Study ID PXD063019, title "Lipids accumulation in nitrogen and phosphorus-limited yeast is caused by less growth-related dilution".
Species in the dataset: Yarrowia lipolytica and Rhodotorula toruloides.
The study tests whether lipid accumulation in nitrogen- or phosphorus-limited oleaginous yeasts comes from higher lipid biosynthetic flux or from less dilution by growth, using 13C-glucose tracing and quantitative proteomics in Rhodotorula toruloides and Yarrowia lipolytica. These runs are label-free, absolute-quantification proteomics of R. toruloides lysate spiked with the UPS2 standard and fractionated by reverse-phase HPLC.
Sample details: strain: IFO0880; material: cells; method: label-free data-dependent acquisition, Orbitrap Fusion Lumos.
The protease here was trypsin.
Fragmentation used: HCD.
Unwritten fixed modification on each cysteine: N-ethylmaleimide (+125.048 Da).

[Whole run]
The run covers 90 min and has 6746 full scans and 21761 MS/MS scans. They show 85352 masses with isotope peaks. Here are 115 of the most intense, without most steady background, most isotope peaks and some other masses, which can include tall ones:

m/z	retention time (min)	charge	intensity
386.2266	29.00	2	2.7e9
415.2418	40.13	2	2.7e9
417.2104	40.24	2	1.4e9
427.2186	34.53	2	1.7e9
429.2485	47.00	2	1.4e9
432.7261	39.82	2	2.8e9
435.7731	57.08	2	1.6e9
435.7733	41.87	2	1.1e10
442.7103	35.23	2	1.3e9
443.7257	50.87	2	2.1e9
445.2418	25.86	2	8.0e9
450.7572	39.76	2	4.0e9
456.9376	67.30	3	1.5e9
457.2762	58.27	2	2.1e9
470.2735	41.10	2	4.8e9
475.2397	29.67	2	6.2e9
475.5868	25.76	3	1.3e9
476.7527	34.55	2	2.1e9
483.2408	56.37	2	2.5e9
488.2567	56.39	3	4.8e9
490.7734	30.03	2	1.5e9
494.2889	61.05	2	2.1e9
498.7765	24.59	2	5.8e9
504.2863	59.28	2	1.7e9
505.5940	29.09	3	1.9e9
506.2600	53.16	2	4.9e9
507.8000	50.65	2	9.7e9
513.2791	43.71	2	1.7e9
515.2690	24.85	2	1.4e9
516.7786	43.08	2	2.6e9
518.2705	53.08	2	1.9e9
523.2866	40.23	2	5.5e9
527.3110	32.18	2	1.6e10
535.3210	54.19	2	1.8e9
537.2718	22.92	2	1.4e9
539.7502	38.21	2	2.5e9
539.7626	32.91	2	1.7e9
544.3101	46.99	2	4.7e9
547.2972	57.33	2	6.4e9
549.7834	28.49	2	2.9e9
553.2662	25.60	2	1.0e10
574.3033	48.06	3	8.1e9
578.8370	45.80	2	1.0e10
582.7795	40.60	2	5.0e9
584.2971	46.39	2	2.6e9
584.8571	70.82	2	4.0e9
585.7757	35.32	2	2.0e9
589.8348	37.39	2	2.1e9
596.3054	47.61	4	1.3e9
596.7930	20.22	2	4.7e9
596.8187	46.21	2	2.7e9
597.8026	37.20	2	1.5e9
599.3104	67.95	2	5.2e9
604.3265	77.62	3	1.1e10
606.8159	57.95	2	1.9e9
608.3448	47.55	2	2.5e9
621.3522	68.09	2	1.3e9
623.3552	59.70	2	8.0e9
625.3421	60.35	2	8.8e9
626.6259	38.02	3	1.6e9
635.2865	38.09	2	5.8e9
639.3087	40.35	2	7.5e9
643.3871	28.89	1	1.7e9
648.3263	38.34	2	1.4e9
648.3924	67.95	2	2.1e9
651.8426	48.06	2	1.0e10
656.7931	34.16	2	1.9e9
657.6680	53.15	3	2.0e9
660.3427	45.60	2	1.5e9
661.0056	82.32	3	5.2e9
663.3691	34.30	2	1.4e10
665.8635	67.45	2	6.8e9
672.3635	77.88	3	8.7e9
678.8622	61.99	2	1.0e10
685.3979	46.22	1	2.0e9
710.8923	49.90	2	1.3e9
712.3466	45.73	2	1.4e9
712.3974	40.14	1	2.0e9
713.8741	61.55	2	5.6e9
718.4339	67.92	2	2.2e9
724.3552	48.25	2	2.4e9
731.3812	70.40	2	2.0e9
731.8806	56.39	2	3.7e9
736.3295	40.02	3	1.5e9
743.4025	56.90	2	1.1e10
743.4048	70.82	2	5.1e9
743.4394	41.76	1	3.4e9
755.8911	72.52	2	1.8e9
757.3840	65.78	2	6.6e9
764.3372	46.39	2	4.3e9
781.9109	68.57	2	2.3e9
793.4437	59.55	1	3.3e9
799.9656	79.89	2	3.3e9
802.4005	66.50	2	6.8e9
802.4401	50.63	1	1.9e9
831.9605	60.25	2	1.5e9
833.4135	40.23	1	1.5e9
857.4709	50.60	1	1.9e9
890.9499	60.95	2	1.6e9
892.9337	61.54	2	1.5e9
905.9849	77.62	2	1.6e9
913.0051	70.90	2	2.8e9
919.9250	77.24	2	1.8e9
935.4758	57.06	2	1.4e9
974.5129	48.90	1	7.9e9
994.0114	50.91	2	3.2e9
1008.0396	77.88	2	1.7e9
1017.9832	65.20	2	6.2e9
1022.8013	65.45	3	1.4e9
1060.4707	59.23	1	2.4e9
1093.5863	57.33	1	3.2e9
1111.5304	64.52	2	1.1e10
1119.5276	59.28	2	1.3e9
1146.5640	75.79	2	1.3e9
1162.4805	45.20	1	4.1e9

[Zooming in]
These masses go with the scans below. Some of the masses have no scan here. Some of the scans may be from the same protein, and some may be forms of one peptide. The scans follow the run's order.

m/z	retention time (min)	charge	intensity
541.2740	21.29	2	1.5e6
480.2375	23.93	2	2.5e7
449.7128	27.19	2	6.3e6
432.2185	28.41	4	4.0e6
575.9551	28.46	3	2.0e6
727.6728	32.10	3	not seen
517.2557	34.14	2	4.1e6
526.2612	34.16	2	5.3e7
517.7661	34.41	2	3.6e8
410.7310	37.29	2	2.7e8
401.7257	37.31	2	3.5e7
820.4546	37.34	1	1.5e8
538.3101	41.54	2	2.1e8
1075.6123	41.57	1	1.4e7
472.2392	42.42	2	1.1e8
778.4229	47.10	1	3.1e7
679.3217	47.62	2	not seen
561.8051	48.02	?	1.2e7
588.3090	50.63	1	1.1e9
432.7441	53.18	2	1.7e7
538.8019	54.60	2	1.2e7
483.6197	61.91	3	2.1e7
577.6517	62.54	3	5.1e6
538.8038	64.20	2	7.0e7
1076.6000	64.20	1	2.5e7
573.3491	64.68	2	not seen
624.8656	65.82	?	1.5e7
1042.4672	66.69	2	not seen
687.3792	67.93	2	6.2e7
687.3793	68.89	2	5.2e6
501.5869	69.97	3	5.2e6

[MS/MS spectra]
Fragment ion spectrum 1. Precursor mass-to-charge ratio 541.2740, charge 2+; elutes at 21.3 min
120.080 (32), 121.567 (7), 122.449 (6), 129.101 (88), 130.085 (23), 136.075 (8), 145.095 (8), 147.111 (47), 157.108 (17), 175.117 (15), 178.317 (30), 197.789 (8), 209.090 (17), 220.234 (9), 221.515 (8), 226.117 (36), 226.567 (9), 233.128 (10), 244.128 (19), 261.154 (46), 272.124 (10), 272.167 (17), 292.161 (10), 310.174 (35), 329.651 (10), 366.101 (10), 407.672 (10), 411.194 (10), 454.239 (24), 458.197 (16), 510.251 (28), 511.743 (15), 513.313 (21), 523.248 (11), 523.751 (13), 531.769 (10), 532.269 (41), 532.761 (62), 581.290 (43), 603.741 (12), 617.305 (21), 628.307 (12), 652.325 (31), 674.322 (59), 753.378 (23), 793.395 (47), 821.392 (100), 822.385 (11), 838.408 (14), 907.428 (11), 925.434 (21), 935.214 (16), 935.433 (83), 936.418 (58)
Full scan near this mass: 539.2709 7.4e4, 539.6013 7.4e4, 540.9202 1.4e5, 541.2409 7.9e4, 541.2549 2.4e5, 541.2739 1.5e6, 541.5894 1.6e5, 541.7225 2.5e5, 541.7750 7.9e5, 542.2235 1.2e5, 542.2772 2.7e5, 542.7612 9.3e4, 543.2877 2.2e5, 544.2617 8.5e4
Hits:
1. RPAEYGFNK [confident]
Source protein: BY PROTMAP: gi|342321647|gb|EGU13579.1| Lipolytic enzyme, G-D-S-L family [Rhodotorula glutinis ATCC 204091] (FGENESH: predicted gene_3.671, A0A0K3C9E7)
Assigned peaks: {"F immonium": 120.08, "y1-H2O": 129.10, "y1-NH3": 130.09, "Y immonium": 136.08, "y1": 147.11, "y4^2": 233.13, "y2-NH3": 244.13, "y2": 261.15, "b7^2": 411.19, "b4": 454.24, "p-H2O^2": 532.27, "p-NH3^2": 532.76, "b5": 617.31, "y5": 628.31, "b6": 674.32, "a7": 793.40, "b7": 821.39, "y8-H2O": 907.43, "y8": 925.43, "b8": 935.43}

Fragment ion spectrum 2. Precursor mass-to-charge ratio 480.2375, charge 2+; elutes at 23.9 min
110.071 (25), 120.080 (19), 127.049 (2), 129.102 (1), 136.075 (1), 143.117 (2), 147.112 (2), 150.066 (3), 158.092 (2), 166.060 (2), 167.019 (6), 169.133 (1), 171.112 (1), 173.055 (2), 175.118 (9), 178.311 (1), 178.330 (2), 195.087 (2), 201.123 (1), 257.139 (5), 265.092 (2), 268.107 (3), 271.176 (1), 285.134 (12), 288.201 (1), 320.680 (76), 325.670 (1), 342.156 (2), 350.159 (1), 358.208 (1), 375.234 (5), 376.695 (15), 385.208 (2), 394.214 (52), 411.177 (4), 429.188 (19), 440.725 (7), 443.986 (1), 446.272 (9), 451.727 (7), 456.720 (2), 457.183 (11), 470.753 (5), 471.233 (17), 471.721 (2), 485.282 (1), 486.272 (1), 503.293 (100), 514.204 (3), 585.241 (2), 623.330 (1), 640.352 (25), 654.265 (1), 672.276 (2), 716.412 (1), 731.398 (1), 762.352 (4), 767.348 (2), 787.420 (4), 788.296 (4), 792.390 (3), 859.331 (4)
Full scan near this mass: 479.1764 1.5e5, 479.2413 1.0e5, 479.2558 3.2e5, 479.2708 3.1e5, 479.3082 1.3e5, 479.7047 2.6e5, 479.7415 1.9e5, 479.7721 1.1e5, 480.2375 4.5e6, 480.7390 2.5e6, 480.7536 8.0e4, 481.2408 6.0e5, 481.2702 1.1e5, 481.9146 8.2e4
Hits:
1. GDFHGASLR [confident]
Source protein: Proteophosphoglycan ppg4 (FGENESH: predicted gene_4.28, A0A0K3CGU3)
Assigned peaks: {"H immonium": 110.07, "F immonium": 120.08, "y1-NH3": 158.09, "b2": 173.06, "y1": 175.12, "int(HG)": 195.09, "int(SL)": 201.12, "int(FH-CO)": 257.14, "y2-NH3": 271.18, "int(FH)": 285.13, "y2": 288.20, "y6^2": 320.68, "int(FHG)": 342.16, "y3-NH3": 358.21, "y3": 375.23, "y7-H2O^2": 385.21, "y7^2": 394.21, "a4": 429.19, "y4": 446.27, "y8^2": 451.73, "b4": 457.18, "p-H2O^2": 471.23, "p-NH3^2": 471.72, "y5-H2O": 485.28, "y5-NH3": 486.27, "y5": 503.29, "b5": 514.20, "b6": 585.24, "y6-NH3": 623.33, "y6": 640.35, "b7-H2O": 654.27, "b7": 672.28, "b8-H2O": 767.35, "y7": 787.42}

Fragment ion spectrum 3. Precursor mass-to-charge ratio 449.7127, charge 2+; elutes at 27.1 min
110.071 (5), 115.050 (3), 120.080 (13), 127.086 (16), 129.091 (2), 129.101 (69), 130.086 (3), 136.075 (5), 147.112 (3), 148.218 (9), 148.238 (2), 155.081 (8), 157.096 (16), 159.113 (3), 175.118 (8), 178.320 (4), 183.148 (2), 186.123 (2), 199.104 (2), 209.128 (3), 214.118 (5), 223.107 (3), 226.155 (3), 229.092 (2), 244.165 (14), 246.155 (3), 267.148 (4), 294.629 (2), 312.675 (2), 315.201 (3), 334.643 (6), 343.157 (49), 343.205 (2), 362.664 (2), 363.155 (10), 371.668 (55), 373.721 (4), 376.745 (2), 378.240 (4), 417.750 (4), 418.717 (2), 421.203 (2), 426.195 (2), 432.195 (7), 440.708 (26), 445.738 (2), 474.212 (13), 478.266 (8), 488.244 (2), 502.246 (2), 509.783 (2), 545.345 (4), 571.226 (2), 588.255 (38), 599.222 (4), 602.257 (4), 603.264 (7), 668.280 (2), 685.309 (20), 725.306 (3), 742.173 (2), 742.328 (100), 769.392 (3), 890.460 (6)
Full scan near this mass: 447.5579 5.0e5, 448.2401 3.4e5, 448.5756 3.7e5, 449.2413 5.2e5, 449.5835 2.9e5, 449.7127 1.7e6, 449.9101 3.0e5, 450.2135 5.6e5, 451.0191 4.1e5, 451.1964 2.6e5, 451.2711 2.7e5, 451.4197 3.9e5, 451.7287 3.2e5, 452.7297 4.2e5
Hits:
1. GVGPNCAR [confident]
Source protein: RHTO0S18e03290g1_1 (RHTO0S_18e03290g, A0A061BNH6)
Assigned peaks: {"int(GP-CO)": 127.09, "a2": 129.10, "int(GP)": 155.08, "b2": 157.10, "y1": 175.12, "a3": 186.12, "b3": 214.12, "y2": 246.16, "y4^2": 294.63, "y5-NH3^2": 334.64, "y5^2": 343.16, "y6-NH3^2": 363.16, "y6^2": 371.67, "y7^2": 421.20, "p-H2O^2": 440.71, "y3": 474.21, "y4-NH3": 571.23, "y4": 588.26, "y5-NH3": 668.28, "y5": 685.31, "y6-NH3": 725.31, "y6": 742.33}

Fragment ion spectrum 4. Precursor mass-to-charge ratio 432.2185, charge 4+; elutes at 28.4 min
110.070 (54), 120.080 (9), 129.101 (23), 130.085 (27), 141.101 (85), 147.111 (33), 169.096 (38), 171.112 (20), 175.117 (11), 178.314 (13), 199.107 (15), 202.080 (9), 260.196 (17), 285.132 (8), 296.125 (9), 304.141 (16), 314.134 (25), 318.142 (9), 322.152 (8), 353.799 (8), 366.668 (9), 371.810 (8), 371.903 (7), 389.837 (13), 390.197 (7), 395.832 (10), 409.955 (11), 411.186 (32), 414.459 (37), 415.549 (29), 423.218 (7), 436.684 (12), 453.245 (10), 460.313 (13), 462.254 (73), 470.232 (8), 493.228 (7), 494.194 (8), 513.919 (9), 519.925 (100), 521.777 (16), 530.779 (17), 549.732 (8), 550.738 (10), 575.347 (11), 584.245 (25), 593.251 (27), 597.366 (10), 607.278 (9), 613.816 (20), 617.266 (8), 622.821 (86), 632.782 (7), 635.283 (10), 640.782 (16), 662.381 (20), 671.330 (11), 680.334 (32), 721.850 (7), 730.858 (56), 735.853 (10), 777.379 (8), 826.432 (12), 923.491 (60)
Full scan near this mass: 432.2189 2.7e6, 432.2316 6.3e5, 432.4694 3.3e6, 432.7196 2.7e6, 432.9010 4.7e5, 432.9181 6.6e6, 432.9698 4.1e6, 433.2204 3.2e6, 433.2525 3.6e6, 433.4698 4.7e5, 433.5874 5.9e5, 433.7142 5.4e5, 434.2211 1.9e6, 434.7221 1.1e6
Hits:
1. APPTDPSHPNDHSLIK [confident]
Source protein: Methylthioribulose-1-phosphate dehydratase (MDE1, A0A061AKI3)
Assigned peaks: {"H immonium": 110.07, "y1-H2O": 129.10, "y1-NH3": 130.09, "a2": 141.10, "y1": 147.11, "b2": 169.10, "int(PT-CO)": 171.11, "int(PT)": 199.11, "y2": 260.20, "int(PTD-H2O)": 296.13, "int(PSH-H2O)": 304.14, "int(PTD)": 314.13, "int(PSH)": 322.15, "y14^4": 390.20, "int(PPTD)": 411.19, "y15^4": 414.46, "y11^3": 415.55, "y8-H2O^2": 453.25, "y4": 460.31, "y8^2": 462.25, "y14^3": 519.93, "y9-H2O^2": 521.78, "y9^2": 530.78, "y5": 597.37, "y11-H2O^2": 613.82, "y11^2": 622.82, "y12-H2O^2": 671.33, "y12^2": 680.33, "y13-H2O^2": 721.85, "y13^2": 730.86, "y7": 826.43, "y8": 923.49}

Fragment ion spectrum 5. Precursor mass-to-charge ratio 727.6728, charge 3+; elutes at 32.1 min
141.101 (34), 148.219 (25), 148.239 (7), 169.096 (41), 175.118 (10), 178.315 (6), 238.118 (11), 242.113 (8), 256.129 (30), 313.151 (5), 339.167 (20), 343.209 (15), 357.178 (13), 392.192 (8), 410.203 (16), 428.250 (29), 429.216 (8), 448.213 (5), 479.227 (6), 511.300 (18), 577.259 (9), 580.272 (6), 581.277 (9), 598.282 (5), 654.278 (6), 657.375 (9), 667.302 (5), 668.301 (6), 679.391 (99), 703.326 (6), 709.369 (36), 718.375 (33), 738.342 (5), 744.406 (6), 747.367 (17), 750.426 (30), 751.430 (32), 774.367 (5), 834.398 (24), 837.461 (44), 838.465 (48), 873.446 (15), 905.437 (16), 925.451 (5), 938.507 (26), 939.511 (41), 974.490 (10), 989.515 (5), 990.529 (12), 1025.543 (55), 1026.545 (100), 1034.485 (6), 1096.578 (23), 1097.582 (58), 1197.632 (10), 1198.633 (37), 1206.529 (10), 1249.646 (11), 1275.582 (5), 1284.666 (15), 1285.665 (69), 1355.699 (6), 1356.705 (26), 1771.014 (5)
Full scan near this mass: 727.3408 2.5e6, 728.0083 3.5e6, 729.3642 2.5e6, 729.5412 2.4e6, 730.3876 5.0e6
Hits:
1. RALTGGTSETDGEASGLEDSAR picked at isotope +1 [fairly confident]
Source protein: Maintenance of mitochondrial morphology protein 1 (MMM1, A0A0K3CAB4)
Assigned peaks: {"y1": 175.12, "y4": 448.21, "b10-NH3^2": 479.23, "y5": 577.26, "y13^2": 654.28, "b7": 657.38, "b8": 744.41, "y7": 747.37, "y8": 834.40, "b9": 873.45, "y9": 905.44, "b10": 974.49, "y10": 1034.49, "y12": 1206.53, "b13": 1275.58}

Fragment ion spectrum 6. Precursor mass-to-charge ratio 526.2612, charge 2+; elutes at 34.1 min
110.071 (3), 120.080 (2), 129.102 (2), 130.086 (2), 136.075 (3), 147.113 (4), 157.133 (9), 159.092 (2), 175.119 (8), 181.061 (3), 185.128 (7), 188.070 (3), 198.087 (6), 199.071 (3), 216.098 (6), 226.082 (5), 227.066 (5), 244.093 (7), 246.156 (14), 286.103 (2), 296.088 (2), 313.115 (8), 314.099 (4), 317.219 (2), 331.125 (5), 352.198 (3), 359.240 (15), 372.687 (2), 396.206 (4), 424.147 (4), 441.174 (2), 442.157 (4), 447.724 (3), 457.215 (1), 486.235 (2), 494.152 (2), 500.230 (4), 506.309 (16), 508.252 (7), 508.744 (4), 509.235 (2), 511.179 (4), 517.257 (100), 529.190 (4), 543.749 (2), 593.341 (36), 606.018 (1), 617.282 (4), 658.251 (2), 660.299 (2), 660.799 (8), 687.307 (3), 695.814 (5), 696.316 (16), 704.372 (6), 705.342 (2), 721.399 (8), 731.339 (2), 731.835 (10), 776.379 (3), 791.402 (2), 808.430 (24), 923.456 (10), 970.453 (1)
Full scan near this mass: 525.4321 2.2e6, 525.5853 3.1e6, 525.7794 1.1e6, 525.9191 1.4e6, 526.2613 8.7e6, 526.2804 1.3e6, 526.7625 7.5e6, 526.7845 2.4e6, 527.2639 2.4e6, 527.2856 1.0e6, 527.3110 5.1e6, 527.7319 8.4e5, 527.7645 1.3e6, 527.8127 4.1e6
Hits:
1. QDSQSFLAR [confident]
Source protein: Nucleus protein (AAT19DRAFT_16226, A0A2T0A645)
Assigned peaks: {"F immonium": 120.08, "y1": 175.12, "a2": 216.10, "b2-H2O": 226.08, "b2-NH3": 227.07, "b2": 244.09, "y2": 246.16, "b3-H2O": 313.12, "b3-NH3": 314.10, "b3": 331.13, "y6-H2O^2": 352.20, "y3": 359.24, "y7-NH3^2": 396.21, "b4-H2O": 441.17, "b4-NH3": 442.16, "y4": 506.31, "p-H2O^2": 517.26, "b5-NH3": 529.19, "y5": 593.34, "y6-NH3": 704.37, "y6": 721.40, "y7-NH3": 791.40, "y7": 808.43, "y8": 923.46}
Likely co-fragmented peptide: LAASFDGHAGESDAVK, 3+, precursor 525.59. Ions: y1 147.11, b2 185.13, y3 317.22, y7 705.34, y8 776.38, y10 970.45

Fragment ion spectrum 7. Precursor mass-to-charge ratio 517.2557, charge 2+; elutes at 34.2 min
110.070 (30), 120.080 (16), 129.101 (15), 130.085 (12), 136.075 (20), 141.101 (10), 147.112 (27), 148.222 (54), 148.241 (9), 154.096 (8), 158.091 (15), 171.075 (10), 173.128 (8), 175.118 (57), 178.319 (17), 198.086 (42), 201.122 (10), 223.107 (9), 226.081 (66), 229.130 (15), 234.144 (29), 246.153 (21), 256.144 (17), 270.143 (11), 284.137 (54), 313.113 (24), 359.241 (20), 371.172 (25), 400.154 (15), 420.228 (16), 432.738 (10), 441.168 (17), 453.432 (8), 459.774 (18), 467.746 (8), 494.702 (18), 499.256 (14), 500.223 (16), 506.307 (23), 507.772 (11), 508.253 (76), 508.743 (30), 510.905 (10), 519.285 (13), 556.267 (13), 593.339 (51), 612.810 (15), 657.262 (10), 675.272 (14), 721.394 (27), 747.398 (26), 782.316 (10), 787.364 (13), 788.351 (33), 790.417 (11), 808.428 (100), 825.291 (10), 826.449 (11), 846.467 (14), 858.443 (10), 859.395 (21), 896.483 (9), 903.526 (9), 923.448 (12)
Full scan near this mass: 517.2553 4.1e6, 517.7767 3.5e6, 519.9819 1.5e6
Against scan 6, this peptide measures about 18.01 Da lighter. The peaks in common include scan 6's y1, y2, y3, y4, y5, y6 and y7. Moved by the same mass: scan 6's b2 to 226.08, b3 to 313.11.
Hits:
1. QD(-18.01)SQSFLAR [leaning]
Source protein: Nucleus protein (AAT19DRAFT_16226, A0A2T0A645), if the peptide is right
Assigned peaks: {"F immonium": 120.08, "y1-NH3": 158.09, "y1": 175.12, "a2": 198.09, "b2": 226.08, "y2-NH3": 229.13, "y2": 246.15, "b3": 313.11, "y3": 359.24, "b4": 441.17, "y4": 506.31, "p-H2O^2": 508.25, "p-NH3^2": 508.74, "y5": 593.34, "b6-H2O": 657.26, "b6": 675.27, "y6": 721.39, "b7": 788.35, "y7-H2O": 790.42, "y7": 808.43, "b8": 859.40}

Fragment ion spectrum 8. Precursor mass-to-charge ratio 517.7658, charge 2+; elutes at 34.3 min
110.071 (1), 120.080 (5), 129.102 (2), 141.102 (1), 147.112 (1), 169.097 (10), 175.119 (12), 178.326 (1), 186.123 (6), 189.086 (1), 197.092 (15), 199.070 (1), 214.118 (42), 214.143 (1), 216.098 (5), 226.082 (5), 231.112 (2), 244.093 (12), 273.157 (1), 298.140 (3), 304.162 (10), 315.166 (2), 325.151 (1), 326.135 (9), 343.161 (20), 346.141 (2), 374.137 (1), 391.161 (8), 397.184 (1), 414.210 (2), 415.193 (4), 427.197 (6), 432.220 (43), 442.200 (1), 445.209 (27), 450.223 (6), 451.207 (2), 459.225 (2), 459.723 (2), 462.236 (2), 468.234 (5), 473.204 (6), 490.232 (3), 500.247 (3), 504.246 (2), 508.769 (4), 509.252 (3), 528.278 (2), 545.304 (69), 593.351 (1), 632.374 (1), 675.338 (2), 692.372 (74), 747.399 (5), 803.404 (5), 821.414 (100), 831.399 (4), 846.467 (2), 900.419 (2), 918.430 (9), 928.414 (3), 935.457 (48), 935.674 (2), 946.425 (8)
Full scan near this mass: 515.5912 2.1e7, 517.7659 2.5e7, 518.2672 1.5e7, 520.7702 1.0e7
Hits:
1. VNEFIQER [confident]
Source protein: a variant or close relative of BY PROTMAP: gi|342320884|gb|EGU12822.1| NADP-dependent alcohol dehydrogenase [Rhodotorula glutinis ATCC 204091] (FGENESH: predicted gene_5.169, A0A0K3CCX8)
Assigned peaks: {"F immonium": 120.08, "y1": 175.12, "a2": 186.12, "b2-NH3": 197.09, "b2": 214.12, "int(NE-CO)": 216.10, "int(NE-H2O)": 226.08, "int(NE)": 244.09, "y4^2": 273.16, "y2": 304.16, "a3": 315.17, "b3-H2O": 325.15, "b3-NH3": 326.14, "b3": 343.16, "int(NEF)": 391.16, "y3-H2O": 414.21, "y3-NH3": 415.19, "y3": 432.22, "y7-H2O^2": 459.23, "y7-NH3^2": 459.72, "a4": 462.24, "y7^2": 468.23, "b4-NH3": 473.20, "b4": 490.23, "int(NEFI)": 504.25, "p-NH3^2": 509.25, "y4-NH3": 528.28, "y4": 545.30, "y5": 692.37, "y6-H2O": 803.40, "y6": 821.41, "y7-NH3": 918.43, "y7": 935.46}

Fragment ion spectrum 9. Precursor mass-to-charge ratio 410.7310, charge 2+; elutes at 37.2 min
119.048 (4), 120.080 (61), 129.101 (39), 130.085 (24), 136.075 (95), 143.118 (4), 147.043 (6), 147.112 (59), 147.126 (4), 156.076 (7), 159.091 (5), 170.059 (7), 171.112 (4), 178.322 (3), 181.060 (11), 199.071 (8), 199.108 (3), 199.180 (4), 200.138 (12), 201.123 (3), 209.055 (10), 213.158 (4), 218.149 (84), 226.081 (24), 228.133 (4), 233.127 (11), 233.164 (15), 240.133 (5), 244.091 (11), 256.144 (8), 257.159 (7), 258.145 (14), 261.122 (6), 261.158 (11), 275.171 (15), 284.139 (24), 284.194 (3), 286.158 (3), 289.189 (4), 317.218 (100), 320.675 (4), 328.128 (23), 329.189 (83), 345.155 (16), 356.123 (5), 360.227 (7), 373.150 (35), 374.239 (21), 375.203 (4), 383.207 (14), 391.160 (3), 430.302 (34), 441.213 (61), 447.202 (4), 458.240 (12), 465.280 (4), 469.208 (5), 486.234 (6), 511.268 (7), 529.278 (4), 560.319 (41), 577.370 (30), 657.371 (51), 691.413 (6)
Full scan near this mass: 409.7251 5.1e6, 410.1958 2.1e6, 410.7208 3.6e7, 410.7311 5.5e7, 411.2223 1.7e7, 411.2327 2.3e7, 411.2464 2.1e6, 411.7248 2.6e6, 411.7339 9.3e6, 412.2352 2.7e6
Hits:
1. ENFIVAK [fairly confident]
Source protein: BY PROTMAP: gi|342320884|gb|EGU12822.1| NADP-dependent alcohol dehydrogenase [Rhodotorula glutinis ATCC 204091] (FGENESH: predicted gene_5.169, A0A0K3CCX8)
Assigned peaks: {"F immonium": 120.08, "y1-H2O": 129.10, "y1-NH3": 130.09, "int(VA-CO)": 143.12, "y1": 147.11, "int(VA)": 171.11, "y2-H2O": 200.14, "y2-NH3": 201.12, "int(IV)": 213.16, "y2": 218.15, "b2-H2O": 226.08, "int(FI-CO)": 233.16, "b2": 244.09, "int(FI)": 261.16, "int(IVA)": 284.19, "y5^2": 289.19, "y3": 317.22, "int(FIV)": 360.23, "b3-H2O": 373.15, "int(NFI)": 375.20, "b3": 391.16, "y4": 430.30, "b4-H2O": 486.23, "y5": 577.37, "y6": 691.41}

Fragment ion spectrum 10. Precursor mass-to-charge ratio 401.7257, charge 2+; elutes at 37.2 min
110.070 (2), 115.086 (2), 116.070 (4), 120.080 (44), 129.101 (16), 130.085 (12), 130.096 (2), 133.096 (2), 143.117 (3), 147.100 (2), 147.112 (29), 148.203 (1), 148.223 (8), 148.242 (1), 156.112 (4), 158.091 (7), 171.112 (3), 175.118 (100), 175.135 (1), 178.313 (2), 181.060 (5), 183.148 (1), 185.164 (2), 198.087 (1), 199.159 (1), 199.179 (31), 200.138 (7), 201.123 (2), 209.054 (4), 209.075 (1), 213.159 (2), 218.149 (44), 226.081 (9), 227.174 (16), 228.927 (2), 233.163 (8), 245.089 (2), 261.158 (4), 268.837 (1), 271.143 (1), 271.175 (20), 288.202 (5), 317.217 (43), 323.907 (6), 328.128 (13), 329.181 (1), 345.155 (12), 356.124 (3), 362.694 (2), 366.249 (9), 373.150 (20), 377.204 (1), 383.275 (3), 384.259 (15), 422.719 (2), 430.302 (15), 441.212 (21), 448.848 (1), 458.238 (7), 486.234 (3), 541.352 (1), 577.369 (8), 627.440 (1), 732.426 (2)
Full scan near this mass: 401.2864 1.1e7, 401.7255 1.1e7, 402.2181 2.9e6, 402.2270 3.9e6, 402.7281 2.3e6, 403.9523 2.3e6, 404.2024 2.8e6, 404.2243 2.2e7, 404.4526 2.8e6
Compared with scan 9, the neutral mass is about 18.01 Da lighter. Shared peaks include scan 9's y1, y2, y3, y4 and y5. Moved by the same mass: scan 9's b2 to 226.08, b3 to 373.15.
Hits:
1. (-18.01)-ENFIVAK [leaning]
Source protein: BY PROTMAP: gi|342320884|gb|EGU12822.1| NADP-dependent alcohol dehydrogenase [Rhodotorula glutinis ATCC 204091] (FGENESH: predicted gene_5.169, A0A0K3CCX8), if the peptide is right
Assigned peaks: {"F immonium": 120.08, "y1-H2O": 129.10, "y1-NH3": 130.09, "int(VA-CO)": 143.12, "y1": 147.11, "int(VA)": 171.11, "int(IV-CO)": 185.16, "a2": 198.09, "y2-H2O": 200.14, "y2-NH3": 201.12, "b2-NH3": 209.05, "int(IV)": 213.16, "y2": 218.15, "b2": 226.08, "int(FI-CO)": 233.16, "int(FI)": 261.16, "y3": 317.22, "a3": 345.16, "b3-NH3": 356.12, "b3": 373.15, "y4": 430.30, "a4": 458.24, "b4": 486.23, "y5": 577.37}

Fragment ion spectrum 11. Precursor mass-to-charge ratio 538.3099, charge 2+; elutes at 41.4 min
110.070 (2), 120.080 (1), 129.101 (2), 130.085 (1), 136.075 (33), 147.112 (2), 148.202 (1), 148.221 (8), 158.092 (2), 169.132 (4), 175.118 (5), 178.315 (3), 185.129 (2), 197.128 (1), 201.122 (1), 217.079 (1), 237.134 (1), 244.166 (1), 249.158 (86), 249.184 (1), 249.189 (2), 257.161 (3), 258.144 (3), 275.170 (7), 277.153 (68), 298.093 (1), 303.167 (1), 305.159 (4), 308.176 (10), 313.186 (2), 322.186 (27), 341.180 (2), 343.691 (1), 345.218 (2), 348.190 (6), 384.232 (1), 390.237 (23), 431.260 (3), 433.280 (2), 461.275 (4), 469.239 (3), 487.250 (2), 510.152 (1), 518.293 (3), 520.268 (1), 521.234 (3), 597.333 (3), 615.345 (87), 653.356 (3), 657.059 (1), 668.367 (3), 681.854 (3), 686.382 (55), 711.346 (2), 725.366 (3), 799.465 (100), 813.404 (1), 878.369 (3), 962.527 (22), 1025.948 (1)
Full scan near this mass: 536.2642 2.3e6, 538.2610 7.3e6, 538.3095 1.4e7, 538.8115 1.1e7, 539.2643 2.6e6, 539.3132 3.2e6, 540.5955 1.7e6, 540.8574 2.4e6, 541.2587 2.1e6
Hits:
1. IYLAPSGVQK [confident]
Source protein: Methylthioribulose-1-phosphate dehydratase (MDE1, A0A061AKI3)
Assigned peaks: {"y1-H2O": 129.10, "y1-NH3": 130.09, "Y immonium": 136.08, "y1": 147.11, "int(LA)": 185.13, "a2": 249.16, "y2-H2O": 257.16, "y2-NH3": 258.14, "y2": 275.17, "b2": 277.15, "y6^2": 308.18, "int(PSGV)": 341.18, "y7^2": 343.69, "int(YLA)": 348.19, "b3": 390.24, "y4": 431.26, "a4": 433.28, "b4": 461.28, "int(PSGVQ)": 469.24, "y5": 518.29, "y6-H2O": 597.33, "y6": 615.35, "y7-H2O": 668.37, "y7": 686.38, "y8": 799.47, "y9": 962.53}

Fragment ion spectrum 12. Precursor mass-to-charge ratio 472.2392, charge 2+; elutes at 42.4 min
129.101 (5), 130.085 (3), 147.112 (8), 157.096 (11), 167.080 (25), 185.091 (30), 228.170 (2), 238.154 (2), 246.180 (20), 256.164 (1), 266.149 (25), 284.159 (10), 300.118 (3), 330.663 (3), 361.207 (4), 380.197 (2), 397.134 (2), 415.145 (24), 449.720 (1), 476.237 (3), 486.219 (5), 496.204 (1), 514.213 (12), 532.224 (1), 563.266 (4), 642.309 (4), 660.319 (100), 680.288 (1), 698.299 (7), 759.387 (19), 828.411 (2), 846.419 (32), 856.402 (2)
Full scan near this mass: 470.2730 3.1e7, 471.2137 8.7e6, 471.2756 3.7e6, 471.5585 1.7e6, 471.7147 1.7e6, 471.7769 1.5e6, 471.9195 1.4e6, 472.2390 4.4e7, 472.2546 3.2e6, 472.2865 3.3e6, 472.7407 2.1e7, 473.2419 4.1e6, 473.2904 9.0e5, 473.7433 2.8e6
Hits: no reliable match

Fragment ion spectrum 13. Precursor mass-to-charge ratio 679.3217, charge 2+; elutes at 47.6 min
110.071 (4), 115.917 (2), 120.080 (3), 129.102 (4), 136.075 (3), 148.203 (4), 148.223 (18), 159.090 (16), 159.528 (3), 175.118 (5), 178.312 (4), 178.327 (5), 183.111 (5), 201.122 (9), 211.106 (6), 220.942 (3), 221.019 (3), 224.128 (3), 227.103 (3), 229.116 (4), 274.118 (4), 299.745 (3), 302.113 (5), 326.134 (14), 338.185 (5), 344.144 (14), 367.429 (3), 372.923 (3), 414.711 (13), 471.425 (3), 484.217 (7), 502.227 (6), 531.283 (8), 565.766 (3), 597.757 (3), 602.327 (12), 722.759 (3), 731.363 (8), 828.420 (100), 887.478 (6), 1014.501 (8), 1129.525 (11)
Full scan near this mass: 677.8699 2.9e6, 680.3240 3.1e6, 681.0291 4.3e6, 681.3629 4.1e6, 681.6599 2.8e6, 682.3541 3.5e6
Hits:
1. EVDWPEAPATSR [confident]
Source protein: Putative late endosome to vacuole transport-related protein (AAT19DRAFT_13388, A0A2T0AEC4)
Assigned peaks: {"W immonium": 159.09, "y1": 175.12, "a2": 201.12, "b2-H2O": 211.11, "int(PE)": 227.10, "b2": 229.12, "int(DW-CO)": 274.12, "int(DW)": 302.11, "b3-H2O": 326.13, "b3": 344.14, "y8^2": 414.71, "int(WPEA)": 484.22, "y5": 531.28, "y6": 602.33, "y7": 731.36, "y8": 828.42, "y9": 1014.50, "y10": 1129.53}

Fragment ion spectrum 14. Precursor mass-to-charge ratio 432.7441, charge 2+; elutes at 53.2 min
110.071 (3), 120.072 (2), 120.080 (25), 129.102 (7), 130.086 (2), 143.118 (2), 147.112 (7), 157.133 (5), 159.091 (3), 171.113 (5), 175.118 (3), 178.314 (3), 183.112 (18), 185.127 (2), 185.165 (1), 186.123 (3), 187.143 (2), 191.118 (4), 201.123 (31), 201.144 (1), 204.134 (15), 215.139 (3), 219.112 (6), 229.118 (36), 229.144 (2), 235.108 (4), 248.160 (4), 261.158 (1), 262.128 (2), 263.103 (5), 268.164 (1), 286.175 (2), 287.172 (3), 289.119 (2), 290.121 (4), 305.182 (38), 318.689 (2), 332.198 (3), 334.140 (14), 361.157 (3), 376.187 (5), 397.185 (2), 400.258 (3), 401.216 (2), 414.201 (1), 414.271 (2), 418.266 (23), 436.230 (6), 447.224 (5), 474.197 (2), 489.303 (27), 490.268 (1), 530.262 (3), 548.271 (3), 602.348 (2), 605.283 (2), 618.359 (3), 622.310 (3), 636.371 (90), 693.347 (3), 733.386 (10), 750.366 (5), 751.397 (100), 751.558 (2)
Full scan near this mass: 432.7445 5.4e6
Hits:
1. IDFALTGK [confident]
Source protein: Proteophosphoglycan ppg4 (FGENESH: predicted gene_14.54, A0A0K3CNS1)
Assigned peaks: {"F immonium": 120.08, "y1-H2O": 129.10, "y1-NH3": 130.09, "y1": 147.11, "int(AL-CO)": 157.13, "int(AL)": 185.13, "y2-H2O": 186.12, "int(LT-CO)": 187.14, "int(FA-CO)": 191.12, "a2": 201.12, "y2": 204.13, "int(LT)": 215.14, "int(FA)": 219.11, "b2": 229.12, "int(DF-CO)": 235.11, "int(DF)": 263.10, "int(ALT-H2O)": 268.16, "int(ALT)": 286.18, "y3-H2O": 287.17, "y3": 305.18, "y6^2": 318.69, "int(FAL)": 332.20, "int(DFA)": 334.14, "b3": 376.19, "y4-H2O": 400.26, "y4": 418.27, "b4": 447.22, "y5": 489.30, "y6-H2O": 618.36, "y6": 636.37, "y7-H2O": 733.39, "y7": 751.40}

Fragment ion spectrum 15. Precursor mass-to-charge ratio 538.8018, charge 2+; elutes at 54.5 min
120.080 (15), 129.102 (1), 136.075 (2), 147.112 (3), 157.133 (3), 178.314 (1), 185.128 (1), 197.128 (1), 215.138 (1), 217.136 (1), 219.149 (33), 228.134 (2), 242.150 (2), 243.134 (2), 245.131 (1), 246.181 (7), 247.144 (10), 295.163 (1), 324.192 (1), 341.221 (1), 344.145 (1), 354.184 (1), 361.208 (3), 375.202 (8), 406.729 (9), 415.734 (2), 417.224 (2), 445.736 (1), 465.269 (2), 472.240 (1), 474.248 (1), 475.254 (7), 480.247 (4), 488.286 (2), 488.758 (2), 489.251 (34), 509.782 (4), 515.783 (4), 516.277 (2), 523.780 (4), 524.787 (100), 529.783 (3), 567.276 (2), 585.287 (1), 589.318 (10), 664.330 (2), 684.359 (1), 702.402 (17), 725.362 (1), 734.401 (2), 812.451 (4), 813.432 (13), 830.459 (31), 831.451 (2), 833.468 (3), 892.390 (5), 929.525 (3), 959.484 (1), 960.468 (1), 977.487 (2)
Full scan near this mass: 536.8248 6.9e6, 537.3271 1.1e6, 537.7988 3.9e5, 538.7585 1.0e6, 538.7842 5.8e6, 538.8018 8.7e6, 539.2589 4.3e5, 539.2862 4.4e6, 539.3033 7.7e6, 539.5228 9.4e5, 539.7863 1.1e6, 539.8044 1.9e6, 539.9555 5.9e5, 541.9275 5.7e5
Hits:
1. FVQLVEDVK [confident]
Source protein: Protein DOM34 homolog (RHTO0S_25e01772g, A0A061BQJ9)
Assigned peaks: {"F immonium": 120.08, "y1-H2O": 129.10, "y1": 147.11, "a2": 219.15, "int(VQ)": 228.13, "int(QL)": 242.15, "y2": 246.18, "b2": 247.14, "y5^2": 295.16, "int(VQL)": 341.22, "int(VED)": 344.15, "y3": 361.21, "b3": 375.20, "y7-H2O^2": 406.73, "y7^2": 415.73, "y8^2": 465.27, "y4-H2O": 472.24, "b4": 488.29, "y5": 589.32, "y6": 702.40, "y7-H2O": 812.45, "y7-NH3": 813.43, "y7": 830.46, "y8": 929.53}

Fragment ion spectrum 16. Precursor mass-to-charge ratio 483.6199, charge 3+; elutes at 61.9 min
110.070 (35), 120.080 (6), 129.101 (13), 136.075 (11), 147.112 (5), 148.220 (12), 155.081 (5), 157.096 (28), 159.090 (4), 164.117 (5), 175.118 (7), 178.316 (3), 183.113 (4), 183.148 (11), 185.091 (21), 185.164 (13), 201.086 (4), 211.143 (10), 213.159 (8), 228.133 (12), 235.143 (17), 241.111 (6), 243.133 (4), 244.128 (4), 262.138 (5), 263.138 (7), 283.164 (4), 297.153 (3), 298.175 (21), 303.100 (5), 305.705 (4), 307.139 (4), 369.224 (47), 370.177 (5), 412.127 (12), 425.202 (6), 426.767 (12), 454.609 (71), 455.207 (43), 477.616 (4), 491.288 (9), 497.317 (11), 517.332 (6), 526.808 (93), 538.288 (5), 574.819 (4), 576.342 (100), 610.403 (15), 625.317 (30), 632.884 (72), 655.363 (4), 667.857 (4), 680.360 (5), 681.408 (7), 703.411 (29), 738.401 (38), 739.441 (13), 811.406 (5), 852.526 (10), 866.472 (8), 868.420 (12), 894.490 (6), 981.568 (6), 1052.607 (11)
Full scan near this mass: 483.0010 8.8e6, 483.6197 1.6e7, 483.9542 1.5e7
Hits:
1. SPLVAELELKPPR [confident]
Source protein: Proteophosphoglycan ppg4 (FGENESH: predicted gene_14.54, A0A0K3CNS1)
Assigned peaks: {"a2": 157.10, "y1": 175.12, "int(PL-CO)": 183.15, "b2": 185.09, "int(LV-CO)": 185.16, "int(AE)": 201.09, "int(PL)": 211.14, "int(LV)": 213.16, "int(EL)": 243.13, "b3": 298.18, "y5^2": 305.71, "y3": 369.22, "y7^2": 426.77, "y12^3": 454.61, "p-H2O^3": 477.62, "y8^2": 491.29, "y4": 497.32, "y9^2": 526.81, "y10^2": 576.34, "y5": 610.40, "y11^2": 632.88, "y12^2": 681.41, "y6": 739.44, "y7": 852.53, "y8": 981.57, "y9": 1052.61}

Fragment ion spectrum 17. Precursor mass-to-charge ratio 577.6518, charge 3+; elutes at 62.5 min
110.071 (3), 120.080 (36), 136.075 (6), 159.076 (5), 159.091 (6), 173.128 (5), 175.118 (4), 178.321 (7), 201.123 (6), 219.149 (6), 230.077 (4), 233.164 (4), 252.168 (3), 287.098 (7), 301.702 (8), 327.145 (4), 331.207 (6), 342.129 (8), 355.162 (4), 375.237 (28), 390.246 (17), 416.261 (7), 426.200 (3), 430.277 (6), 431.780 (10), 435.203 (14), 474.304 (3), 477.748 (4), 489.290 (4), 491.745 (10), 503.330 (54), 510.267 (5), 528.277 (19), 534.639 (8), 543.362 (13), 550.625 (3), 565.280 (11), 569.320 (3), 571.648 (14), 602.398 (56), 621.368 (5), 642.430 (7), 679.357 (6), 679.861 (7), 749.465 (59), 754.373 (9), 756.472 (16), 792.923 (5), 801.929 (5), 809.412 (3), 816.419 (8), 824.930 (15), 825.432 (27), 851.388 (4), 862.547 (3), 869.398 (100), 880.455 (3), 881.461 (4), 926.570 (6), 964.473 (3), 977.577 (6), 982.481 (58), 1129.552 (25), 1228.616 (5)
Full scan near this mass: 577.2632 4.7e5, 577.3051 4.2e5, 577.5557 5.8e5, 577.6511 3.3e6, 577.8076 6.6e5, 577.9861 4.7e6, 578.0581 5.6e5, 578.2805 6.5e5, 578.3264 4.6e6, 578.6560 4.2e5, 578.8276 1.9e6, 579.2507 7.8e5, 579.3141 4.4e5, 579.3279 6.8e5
Hits:
1. ERIEPEDIFVLSRK [confident]
Source protein: Methylthioribulose-1-phosphate dehydratase (MDE1, A0A061AKI3)
Assigned peaks: {"F immonium": 120.08, "int(LS-CO)": 173.13, "int(LS)": 201.12, "y4^2": 252.17, "y5^2": 301.70, "int(PED)": 342.13, "y6^2": 375.24, "y3": 390.25, "b7-H2O^2": 426.20, "y7^2": 431.78, "b7^2": 435.20, "y8^2": 489.29, "b8^2": 491.75, "y4": 503.33, "b4-H2O": 510.27, "b4": 528.28, "y13^3": 534.64, "b9^2": 565.28, "p-H2O^3": 571.65, "y5": 602.40, "y6": 749.47, "b6": 754.37, "b13^2": 792.92, "b7-H2O": 851.39, "y7": 862.55, "b7": 869.40, "b8-H2O": 964.47, "y8": 977.58, "b8": 982.48, "b9": 1129.55, "b10": 1228.62}
Likely co-fragmented peptide: DNGLNVIVGVR, 2+, precursor 578.33. Ions: y1 175.12, b2 230.08, b3 287.10, y3 331.21, y4 430.28, y5 543.36, y6 642.43, y7 756.47

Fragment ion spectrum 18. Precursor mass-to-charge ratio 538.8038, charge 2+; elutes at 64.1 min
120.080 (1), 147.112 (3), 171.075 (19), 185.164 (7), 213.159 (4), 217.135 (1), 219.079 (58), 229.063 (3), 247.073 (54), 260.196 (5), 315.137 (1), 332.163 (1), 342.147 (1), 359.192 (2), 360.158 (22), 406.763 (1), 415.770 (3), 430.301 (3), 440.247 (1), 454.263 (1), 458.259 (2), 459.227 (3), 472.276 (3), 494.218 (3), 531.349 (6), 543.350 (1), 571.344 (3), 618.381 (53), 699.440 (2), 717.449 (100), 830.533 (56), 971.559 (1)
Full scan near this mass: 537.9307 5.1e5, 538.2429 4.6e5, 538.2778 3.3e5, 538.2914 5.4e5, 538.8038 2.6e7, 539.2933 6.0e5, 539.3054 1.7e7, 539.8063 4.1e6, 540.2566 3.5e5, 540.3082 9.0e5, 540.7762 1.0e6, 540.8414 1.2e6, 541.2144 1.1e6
Hits:
1. DMIVSTGLIK [confident]
Source protein: RHTO0S18e03290g1_1 (RHTO0S_18e03290g, A0A061BNH6)
Assigned peaks: {"y1": 147.11, "int(IV-CO)": 185.16, "int(IV)": 213.16, "a2": 219.08, "b2-H2O": 229.06, "b2": 247.07, "y2": 260.20, "a3": 332.16, "b3-H2O": 342.15, "int(STGL)": 359.19, "b3": 360.16, "y8-H2O^2": 406.76, "y8^2": 415.77, "y4": 430.30, "b4": 459.23, "y5": 531.35, "y6": 618.38, "y7-H2O": 699.44, "y7": 717.45, "y8": 830.53}

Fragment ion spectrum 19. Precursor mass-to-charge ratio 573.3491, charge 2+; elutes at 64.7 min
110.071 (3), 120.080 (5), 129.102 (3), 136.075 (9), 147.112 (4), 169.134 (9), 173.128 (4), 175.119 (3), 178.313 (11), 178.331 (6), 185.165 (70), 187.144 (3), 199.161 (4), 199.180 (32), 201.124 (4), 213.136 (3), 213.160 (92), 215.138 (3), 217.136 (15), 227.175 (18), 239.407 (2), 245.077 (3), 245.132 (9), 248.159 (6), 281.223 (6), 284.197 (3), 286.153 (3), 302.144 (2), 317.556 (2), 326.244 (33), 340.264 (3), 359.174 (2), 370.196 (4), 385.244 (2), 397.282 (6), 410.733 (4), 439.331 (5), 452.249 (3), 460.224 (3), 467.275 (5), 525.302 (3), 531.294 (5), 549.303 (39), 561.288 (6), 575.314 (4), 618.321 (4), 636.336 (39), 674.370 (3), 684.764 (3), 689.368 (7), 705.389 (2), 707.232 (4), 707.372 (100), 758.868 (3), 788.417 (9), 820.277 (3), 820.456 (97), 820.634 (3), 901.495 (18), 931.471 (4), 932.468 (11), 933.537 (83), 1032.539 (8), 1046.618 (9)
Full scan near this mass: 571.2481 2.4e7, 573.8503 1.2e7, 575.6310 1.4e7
Hits:
1. VLIIASPGFTK [confident]
Source protein: Protein DOM34 homolog (RHTO0S_25e01772g, A0A061BQJ9)
Assigned peaks: {"F immonium": 120.08, "y1-H2O": 129.10, "y1": 147.11, "a2": 185.17, "int(LI-CO)": 199.18, "b2": 213.16, "int(LI)": 227.18, "y2": 248.16, "b3": 326.24, "int(IIAS)": 385.24, "y8^2": 410.73, "b4": 439.33, "y4": 452.25, "y9^2": 467.28, "y5-H2O": 531.29, "y5": 549.30, "y6-H2O": 618.32, "y6": 636.34, "y7-H2O": 689.37, "y7": 707.37, "y8": 820.46, "y9": 933.54, "y10": 1046.62}

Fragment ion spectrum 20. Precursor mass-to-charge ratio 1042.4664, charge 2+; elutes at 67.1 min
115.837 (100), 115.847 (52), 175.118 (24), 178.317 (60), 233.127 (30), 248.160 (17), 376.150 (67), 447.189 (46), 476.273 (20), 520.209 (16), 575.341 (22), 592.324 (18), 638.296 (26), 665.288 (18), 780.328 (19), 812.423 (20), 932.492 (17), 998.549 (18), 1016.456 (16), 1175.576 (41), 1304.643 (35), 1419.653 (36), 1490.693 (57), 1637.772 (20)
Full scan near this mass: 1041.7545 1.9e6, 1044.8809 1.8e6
Hits: unidentified

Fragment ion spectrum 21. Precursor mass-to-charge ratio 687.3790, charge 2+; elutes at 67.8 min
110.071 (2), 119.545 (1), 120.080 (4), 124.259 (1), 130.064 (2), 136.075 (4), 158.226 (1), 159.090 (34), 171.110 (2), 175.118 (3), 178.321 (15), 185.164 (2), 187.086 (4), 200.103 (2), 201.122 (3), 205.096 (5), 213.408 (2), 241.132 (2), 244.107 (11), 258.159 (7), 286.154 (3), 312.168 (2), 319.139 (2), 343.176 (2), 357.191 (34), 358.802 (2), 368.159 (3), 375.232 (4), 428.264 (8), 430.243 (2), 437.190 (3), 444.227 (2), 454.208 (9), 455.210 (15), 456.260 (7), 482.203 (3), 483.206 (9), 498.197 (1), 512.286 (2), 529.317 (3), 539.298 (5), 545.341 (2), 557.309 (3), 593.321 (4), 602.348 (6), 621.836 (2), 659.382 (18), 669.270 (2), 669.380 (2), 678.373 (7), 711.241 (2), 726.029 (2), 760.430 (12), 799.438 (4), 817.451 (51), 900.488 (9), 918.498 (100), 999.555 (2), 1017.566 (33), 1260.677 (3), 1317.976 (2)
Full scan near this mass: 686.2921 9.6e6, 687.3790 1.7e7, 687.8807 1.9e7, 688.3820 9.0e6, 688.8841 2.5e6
Hits:
1. LGWVTGTGGGISLR [confident]
Source protein: Methylthioribulose-1-phosphate dehydratase (MDE1, A0A061AKI3)
Assigned peaks: {"W immonium": 159.09, "b2": 171.11, "y1": 175.12, "int(VT)": 201.12, "int(GW)": 244.11, "int(WV-CO)": 258.16, "int(WV)": 286.15, "int(GWV)": 343.18, "b3": 357.19, "y3": 375.23, "a4": 428.26, "b4": 456.26, "b5-H2O": 539.30, "y5": 545.34, "b5": 557.31, "y12-H2O^2": 593.32, "y13-H2O^2": 621.84, "y7": 659.38, "p-H2O^2": 678.37, "y8": 760.43, "y9-H2O": 799.44, "y9": 817.45, "y10-H2O": 900.49, "y10": 918.50, "y11-H2O": 999.56, "y11": 1017.57, "y13": 1260.68}

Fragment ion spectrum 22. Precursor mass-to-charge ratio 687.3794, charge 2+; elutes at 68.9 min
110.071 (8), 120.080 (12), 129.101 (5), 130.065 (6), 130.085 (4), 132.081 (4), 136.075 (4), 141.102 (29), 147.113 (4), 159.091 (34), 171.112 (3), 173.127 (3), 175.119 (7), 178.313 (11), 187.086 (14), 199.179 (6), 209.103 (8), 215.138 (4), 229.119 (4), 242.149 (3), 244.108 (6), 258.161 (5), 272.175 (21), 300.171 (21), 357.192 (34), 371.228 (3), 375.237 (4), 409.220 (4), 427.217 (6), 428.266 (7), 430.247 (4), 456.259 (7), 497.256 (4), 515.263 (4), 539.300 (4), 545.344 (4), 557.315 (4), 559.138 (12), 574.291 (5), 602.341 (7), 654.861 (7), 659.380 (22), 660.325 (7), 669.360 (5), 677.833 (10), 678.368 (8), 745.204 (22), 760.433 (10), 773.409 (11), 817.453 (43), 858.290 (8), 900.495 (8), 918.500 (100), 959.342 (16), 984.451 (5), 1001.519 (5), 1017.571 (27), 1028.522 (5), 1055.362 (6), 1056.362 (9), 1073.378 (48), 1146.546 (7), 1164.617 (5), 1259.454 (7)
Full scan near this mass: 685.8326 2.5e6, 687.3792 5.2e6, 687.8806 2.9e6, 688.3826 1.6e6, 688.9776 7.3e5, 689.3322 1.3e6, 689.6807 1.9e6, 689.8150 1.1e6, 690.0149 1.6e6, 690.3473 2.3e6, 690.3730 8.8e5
The same precursor as scan 21. Recurring here: scan 21's y1, y3, y5, y7, y8, y9, y10 and y11.
Hits:
1. LGWVTGTGGGISLR [confident]
Source protein: Methylthioribulose-1-phosphate dehydratase (MDE1, A0A061AKI3)
Assigned peaks: {"W immonium": 159.09, "b2": 171.11, "y1": 175.12, "int(GW)": 244.11, "b3": 357.19, "int(GISL)": 371.23, "y3": 375.24, "a4": 428.27, "b4": 456.26, "b5-H2O": 539.30, "y5": 545.34, "b5": 557.32, "y7": 659.38, "p-H2O^2": 678.37, "y8": 760.43, "y9": 817.45, "y10-H2O": 900.50, "y10": 918.50, "y11": 1017.57}

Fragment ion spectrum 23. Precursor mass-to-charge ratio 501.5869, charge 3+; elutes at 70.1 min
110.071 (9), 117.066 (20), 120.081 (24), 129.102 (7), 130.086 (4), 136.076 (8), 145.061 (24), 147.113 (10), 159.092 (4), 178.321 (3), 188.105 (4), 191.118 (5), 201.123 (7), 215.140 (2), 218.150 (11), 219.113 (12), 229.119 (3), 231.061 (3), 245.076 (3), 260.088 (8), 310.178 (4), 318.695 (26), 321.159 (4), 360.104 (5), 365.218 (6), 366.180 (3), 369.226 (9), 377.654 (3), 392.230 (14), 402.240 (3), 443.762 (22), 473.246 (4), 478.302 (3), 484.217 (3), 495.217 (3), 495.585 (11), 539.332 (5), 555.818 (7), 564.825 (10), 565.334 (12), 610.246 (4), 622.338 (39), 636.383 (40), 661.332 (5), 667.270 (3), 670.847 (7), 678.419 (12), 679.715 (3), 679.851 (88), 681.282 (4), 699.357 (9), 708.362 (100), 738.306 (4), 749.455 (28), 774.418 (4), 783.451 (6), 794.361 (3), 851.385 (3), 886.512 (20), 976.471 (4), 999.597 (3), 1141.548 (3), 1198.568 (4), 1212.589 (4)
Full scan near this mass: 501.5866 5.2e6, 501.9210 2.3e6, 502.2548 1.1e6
Hits:
1. SGDDELHALSLFAK [confident]
Source protein: BY PROTMAP: gi|472581057|gb|EMS18812.1| ubiquitin-protein ligase Sel1/Ubx2 [Rhodosporidium toruloides NP11] gi|647403173|emb|CDR49331.1| RHTO0S25e01464g1_1 [Rhodosporidium toruloides] (FGENESH: predicted gene_9.370, A0A0K3CJR6)
Assigned peaks: {"H immonium": 110.07, "a2": 117.07, "F immonium": 120.08, "y1-H2O": 129.10, "y1-NH3": 130.09, "b2": 145.06, "y1": 147.11, "int(FA-CO)": 191.12, "y2-NH3": 201.12, "y2": 218.15, "int(FA)": 219.11, "int(DD)": 231.06, "int(DE)": 245.08, "b3": 260.09, "int(DDE)": 360.10, "y3": 365.22, "b7^2": 377.65, "y8^2": 443.76, "y4": 478.30, "int(DELH)": 495.22, "p-H2O^3": 495.59, "y10-H2O^2": 555.82, "y10^2": 564.83, "y5": 565.33, "y11^2": 622.34, "y12-H2O^2": 670.85, "y6": 678.42, "y12^2": 679.85, "y13-H2O^2": 699.36, "y13^2": 708.36, "y7": 749.46, "y8": 886.51, "y9": 999.60}

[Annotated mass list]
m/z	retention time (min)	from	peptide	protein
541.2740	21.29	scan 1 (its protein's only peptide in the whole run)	RPAEYGFNK	BY PROTMAP: gi|342321647|gb|EGU13579.1| Lipolytic enzyme, G-D-S-L family [Rhodotorula glutinis ATCC 204091] (A0A0K3C9E7) (rests on one peptide)
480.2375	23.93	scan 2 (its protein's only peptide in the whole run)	GDFHGASLR	Proteophosphoglycan ppg4 (A0A0K3CGU3) (rests on one peptide)
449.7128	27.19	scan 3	GVGPNCAR	RHTO0S18e03290g1_1 (A0A061BNH6)
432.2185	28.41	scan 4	APPTDPSHPNDHSLIK	MDE1
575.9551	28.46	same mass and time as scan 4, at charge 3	APPTDPSHPNDHSLIK	MDE1
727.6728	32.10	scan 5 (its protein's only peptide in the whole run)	RALTGGTSETDGEASGLEDSAR picked at isotope +1	MMM1 (rests on one peptide)
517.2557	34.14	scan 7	QD(-18.01)SQSFLAR (uncertain)	Nucleus protein (A0A2T0A645), if the peptide is right
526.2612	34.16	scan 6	QDSQSFLAR	Nucleus protein (A0A2T0A645)
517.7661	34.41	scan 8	VNEFIQER	a variant or close relative of BY PROTMAP: gi|342320884|gb|EGU12822.1| NADP-dependent alcohol dehydrogenase [Rhodotorula glutinis ATCC 204091] (A0A0K3CCX8)
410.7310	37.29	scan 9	ENFIVAK	BY PROTMAP: gi|342320884|gb|EGU12822.1| NADP-dependent alcohol dehydrogenase [Rhodotorula glutinis ATCC 204091] (A0A0K3CCX8)
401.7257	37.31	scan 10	(-18.01)-ENFIVAK (uncertain)	BY PROTMAP: gi|342320884|gb|EGU12822.1| NADP-dependent alcohol dehydrogenase [Rhodotorula glutinis ATCC 204091] (A0A0K3CCX8), if the peptide is right
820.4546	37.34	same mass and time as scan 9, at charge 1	ENFIVAK	BY PROTMAP: gi|342320884|gb|EGU12822.1| NADP-dependent alcohol dehydrogenase [Rhodotorula glutinis ATCC 204091] (A0A0K3CCX8)
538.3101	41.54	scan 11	IYLAPSGVQK	MDE1
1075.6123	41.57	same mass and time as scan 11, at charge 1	IYLAPSGVQK	MDE1
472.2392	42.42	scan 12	not assigned	-
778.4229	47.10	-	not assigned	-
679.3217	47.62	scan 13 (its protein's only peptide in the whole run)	EVDWPEAPATSR	Putative late endosome to vacuole transport-related protein (A0A2T0AEC4) (rests on one peptide)
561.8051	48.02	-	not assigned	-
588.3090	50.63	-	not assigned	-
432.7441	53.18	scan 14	IDFALTGK	Proteophosphoglycan ppg4 (A0A0K3CNS1)
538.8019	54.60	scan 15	FVQLVEDVK	Protein DOM34 homolog (A0A061BQJ9)
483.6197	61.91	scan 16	SPLVAELELKPPR	Proteophosphoglycan ppg4 (A0A0K3CNS1)
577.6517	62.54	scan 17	ERIEPEDIFVLSRK	MDE1
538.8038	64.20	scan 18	DMIVSTGLIK	RHTO0S18e03290g1_1 (A0A061BNH6)
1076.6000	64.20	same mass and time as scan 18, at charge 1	DMIVSTGLIK	RHTO0S18e03290g1_1 (A0A061BNH6)
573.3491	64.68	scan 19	VLIIASPGFTK	Protein DOM34 homolog (A0A061BQJ9)
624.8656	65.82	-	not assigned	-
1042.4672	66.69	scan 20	not assigned	-
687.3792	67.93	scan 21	LGWVTGTGGGISLR	MDE1
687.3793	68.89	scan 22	LGWVTGTGGGISLR	MDE1
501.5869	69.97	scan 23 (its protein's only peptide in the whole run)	SGDDELHALSLFAK	BY PROTMAP: gi|472581057|gb|EMS18812.1| ubiquitin-protein ligase Sel1/Ubx2 [Rhodosporidium toruloides NP11] gi|647403173|emb|CDR49331.1| RHTO0S25e01464g1_1 [Rhodosporidium toruloides] (A0A0K3CJR6) (rests on one peptide)

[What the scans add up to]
- Scans 3 and 18: 2 peptides of RHTO0S18e03290g1_1 (RHTO0S_18e03290g, A0A061BNH6). These scans cover residues 189-196 and 213-222 of its 314 residues.
- Scans 4, 11, 17, 21 and 22: 4 peptides of Methylthioribulose-1-phosphate dehydratase (MDE1, A0A061AKI3). These scans cover residues 4-19, 41-54 and 59-82 of its 243 residues.
- Scans 8 and 9: 2 peptides of BY PROTMAP: gi|342320884|gb|EGU12822.1| NADP-dependent alcohol dehydrogenase [Rhodotorula glutinis ATCC 204091] (FGENESH: predicted gene_5.169, A0A0K3CCX8) or of its close relatives. Scan 10 may belong here too.
- Scans 14 and 16: 2 peptides of Proteophosphoglycan ppg4 (FGENESH: predicted gene_14.54, A0A0K3CNS1). These scans cover residues 187-199 and 339-346 of its 807 residues.
- Scans 15 and 19: 2 peptides of Protein DOM34 homolog (RHTO0S_25e01772g, A0A061BQJ9). These scans cover residues 237-247 and 362-370 of its 433 residues.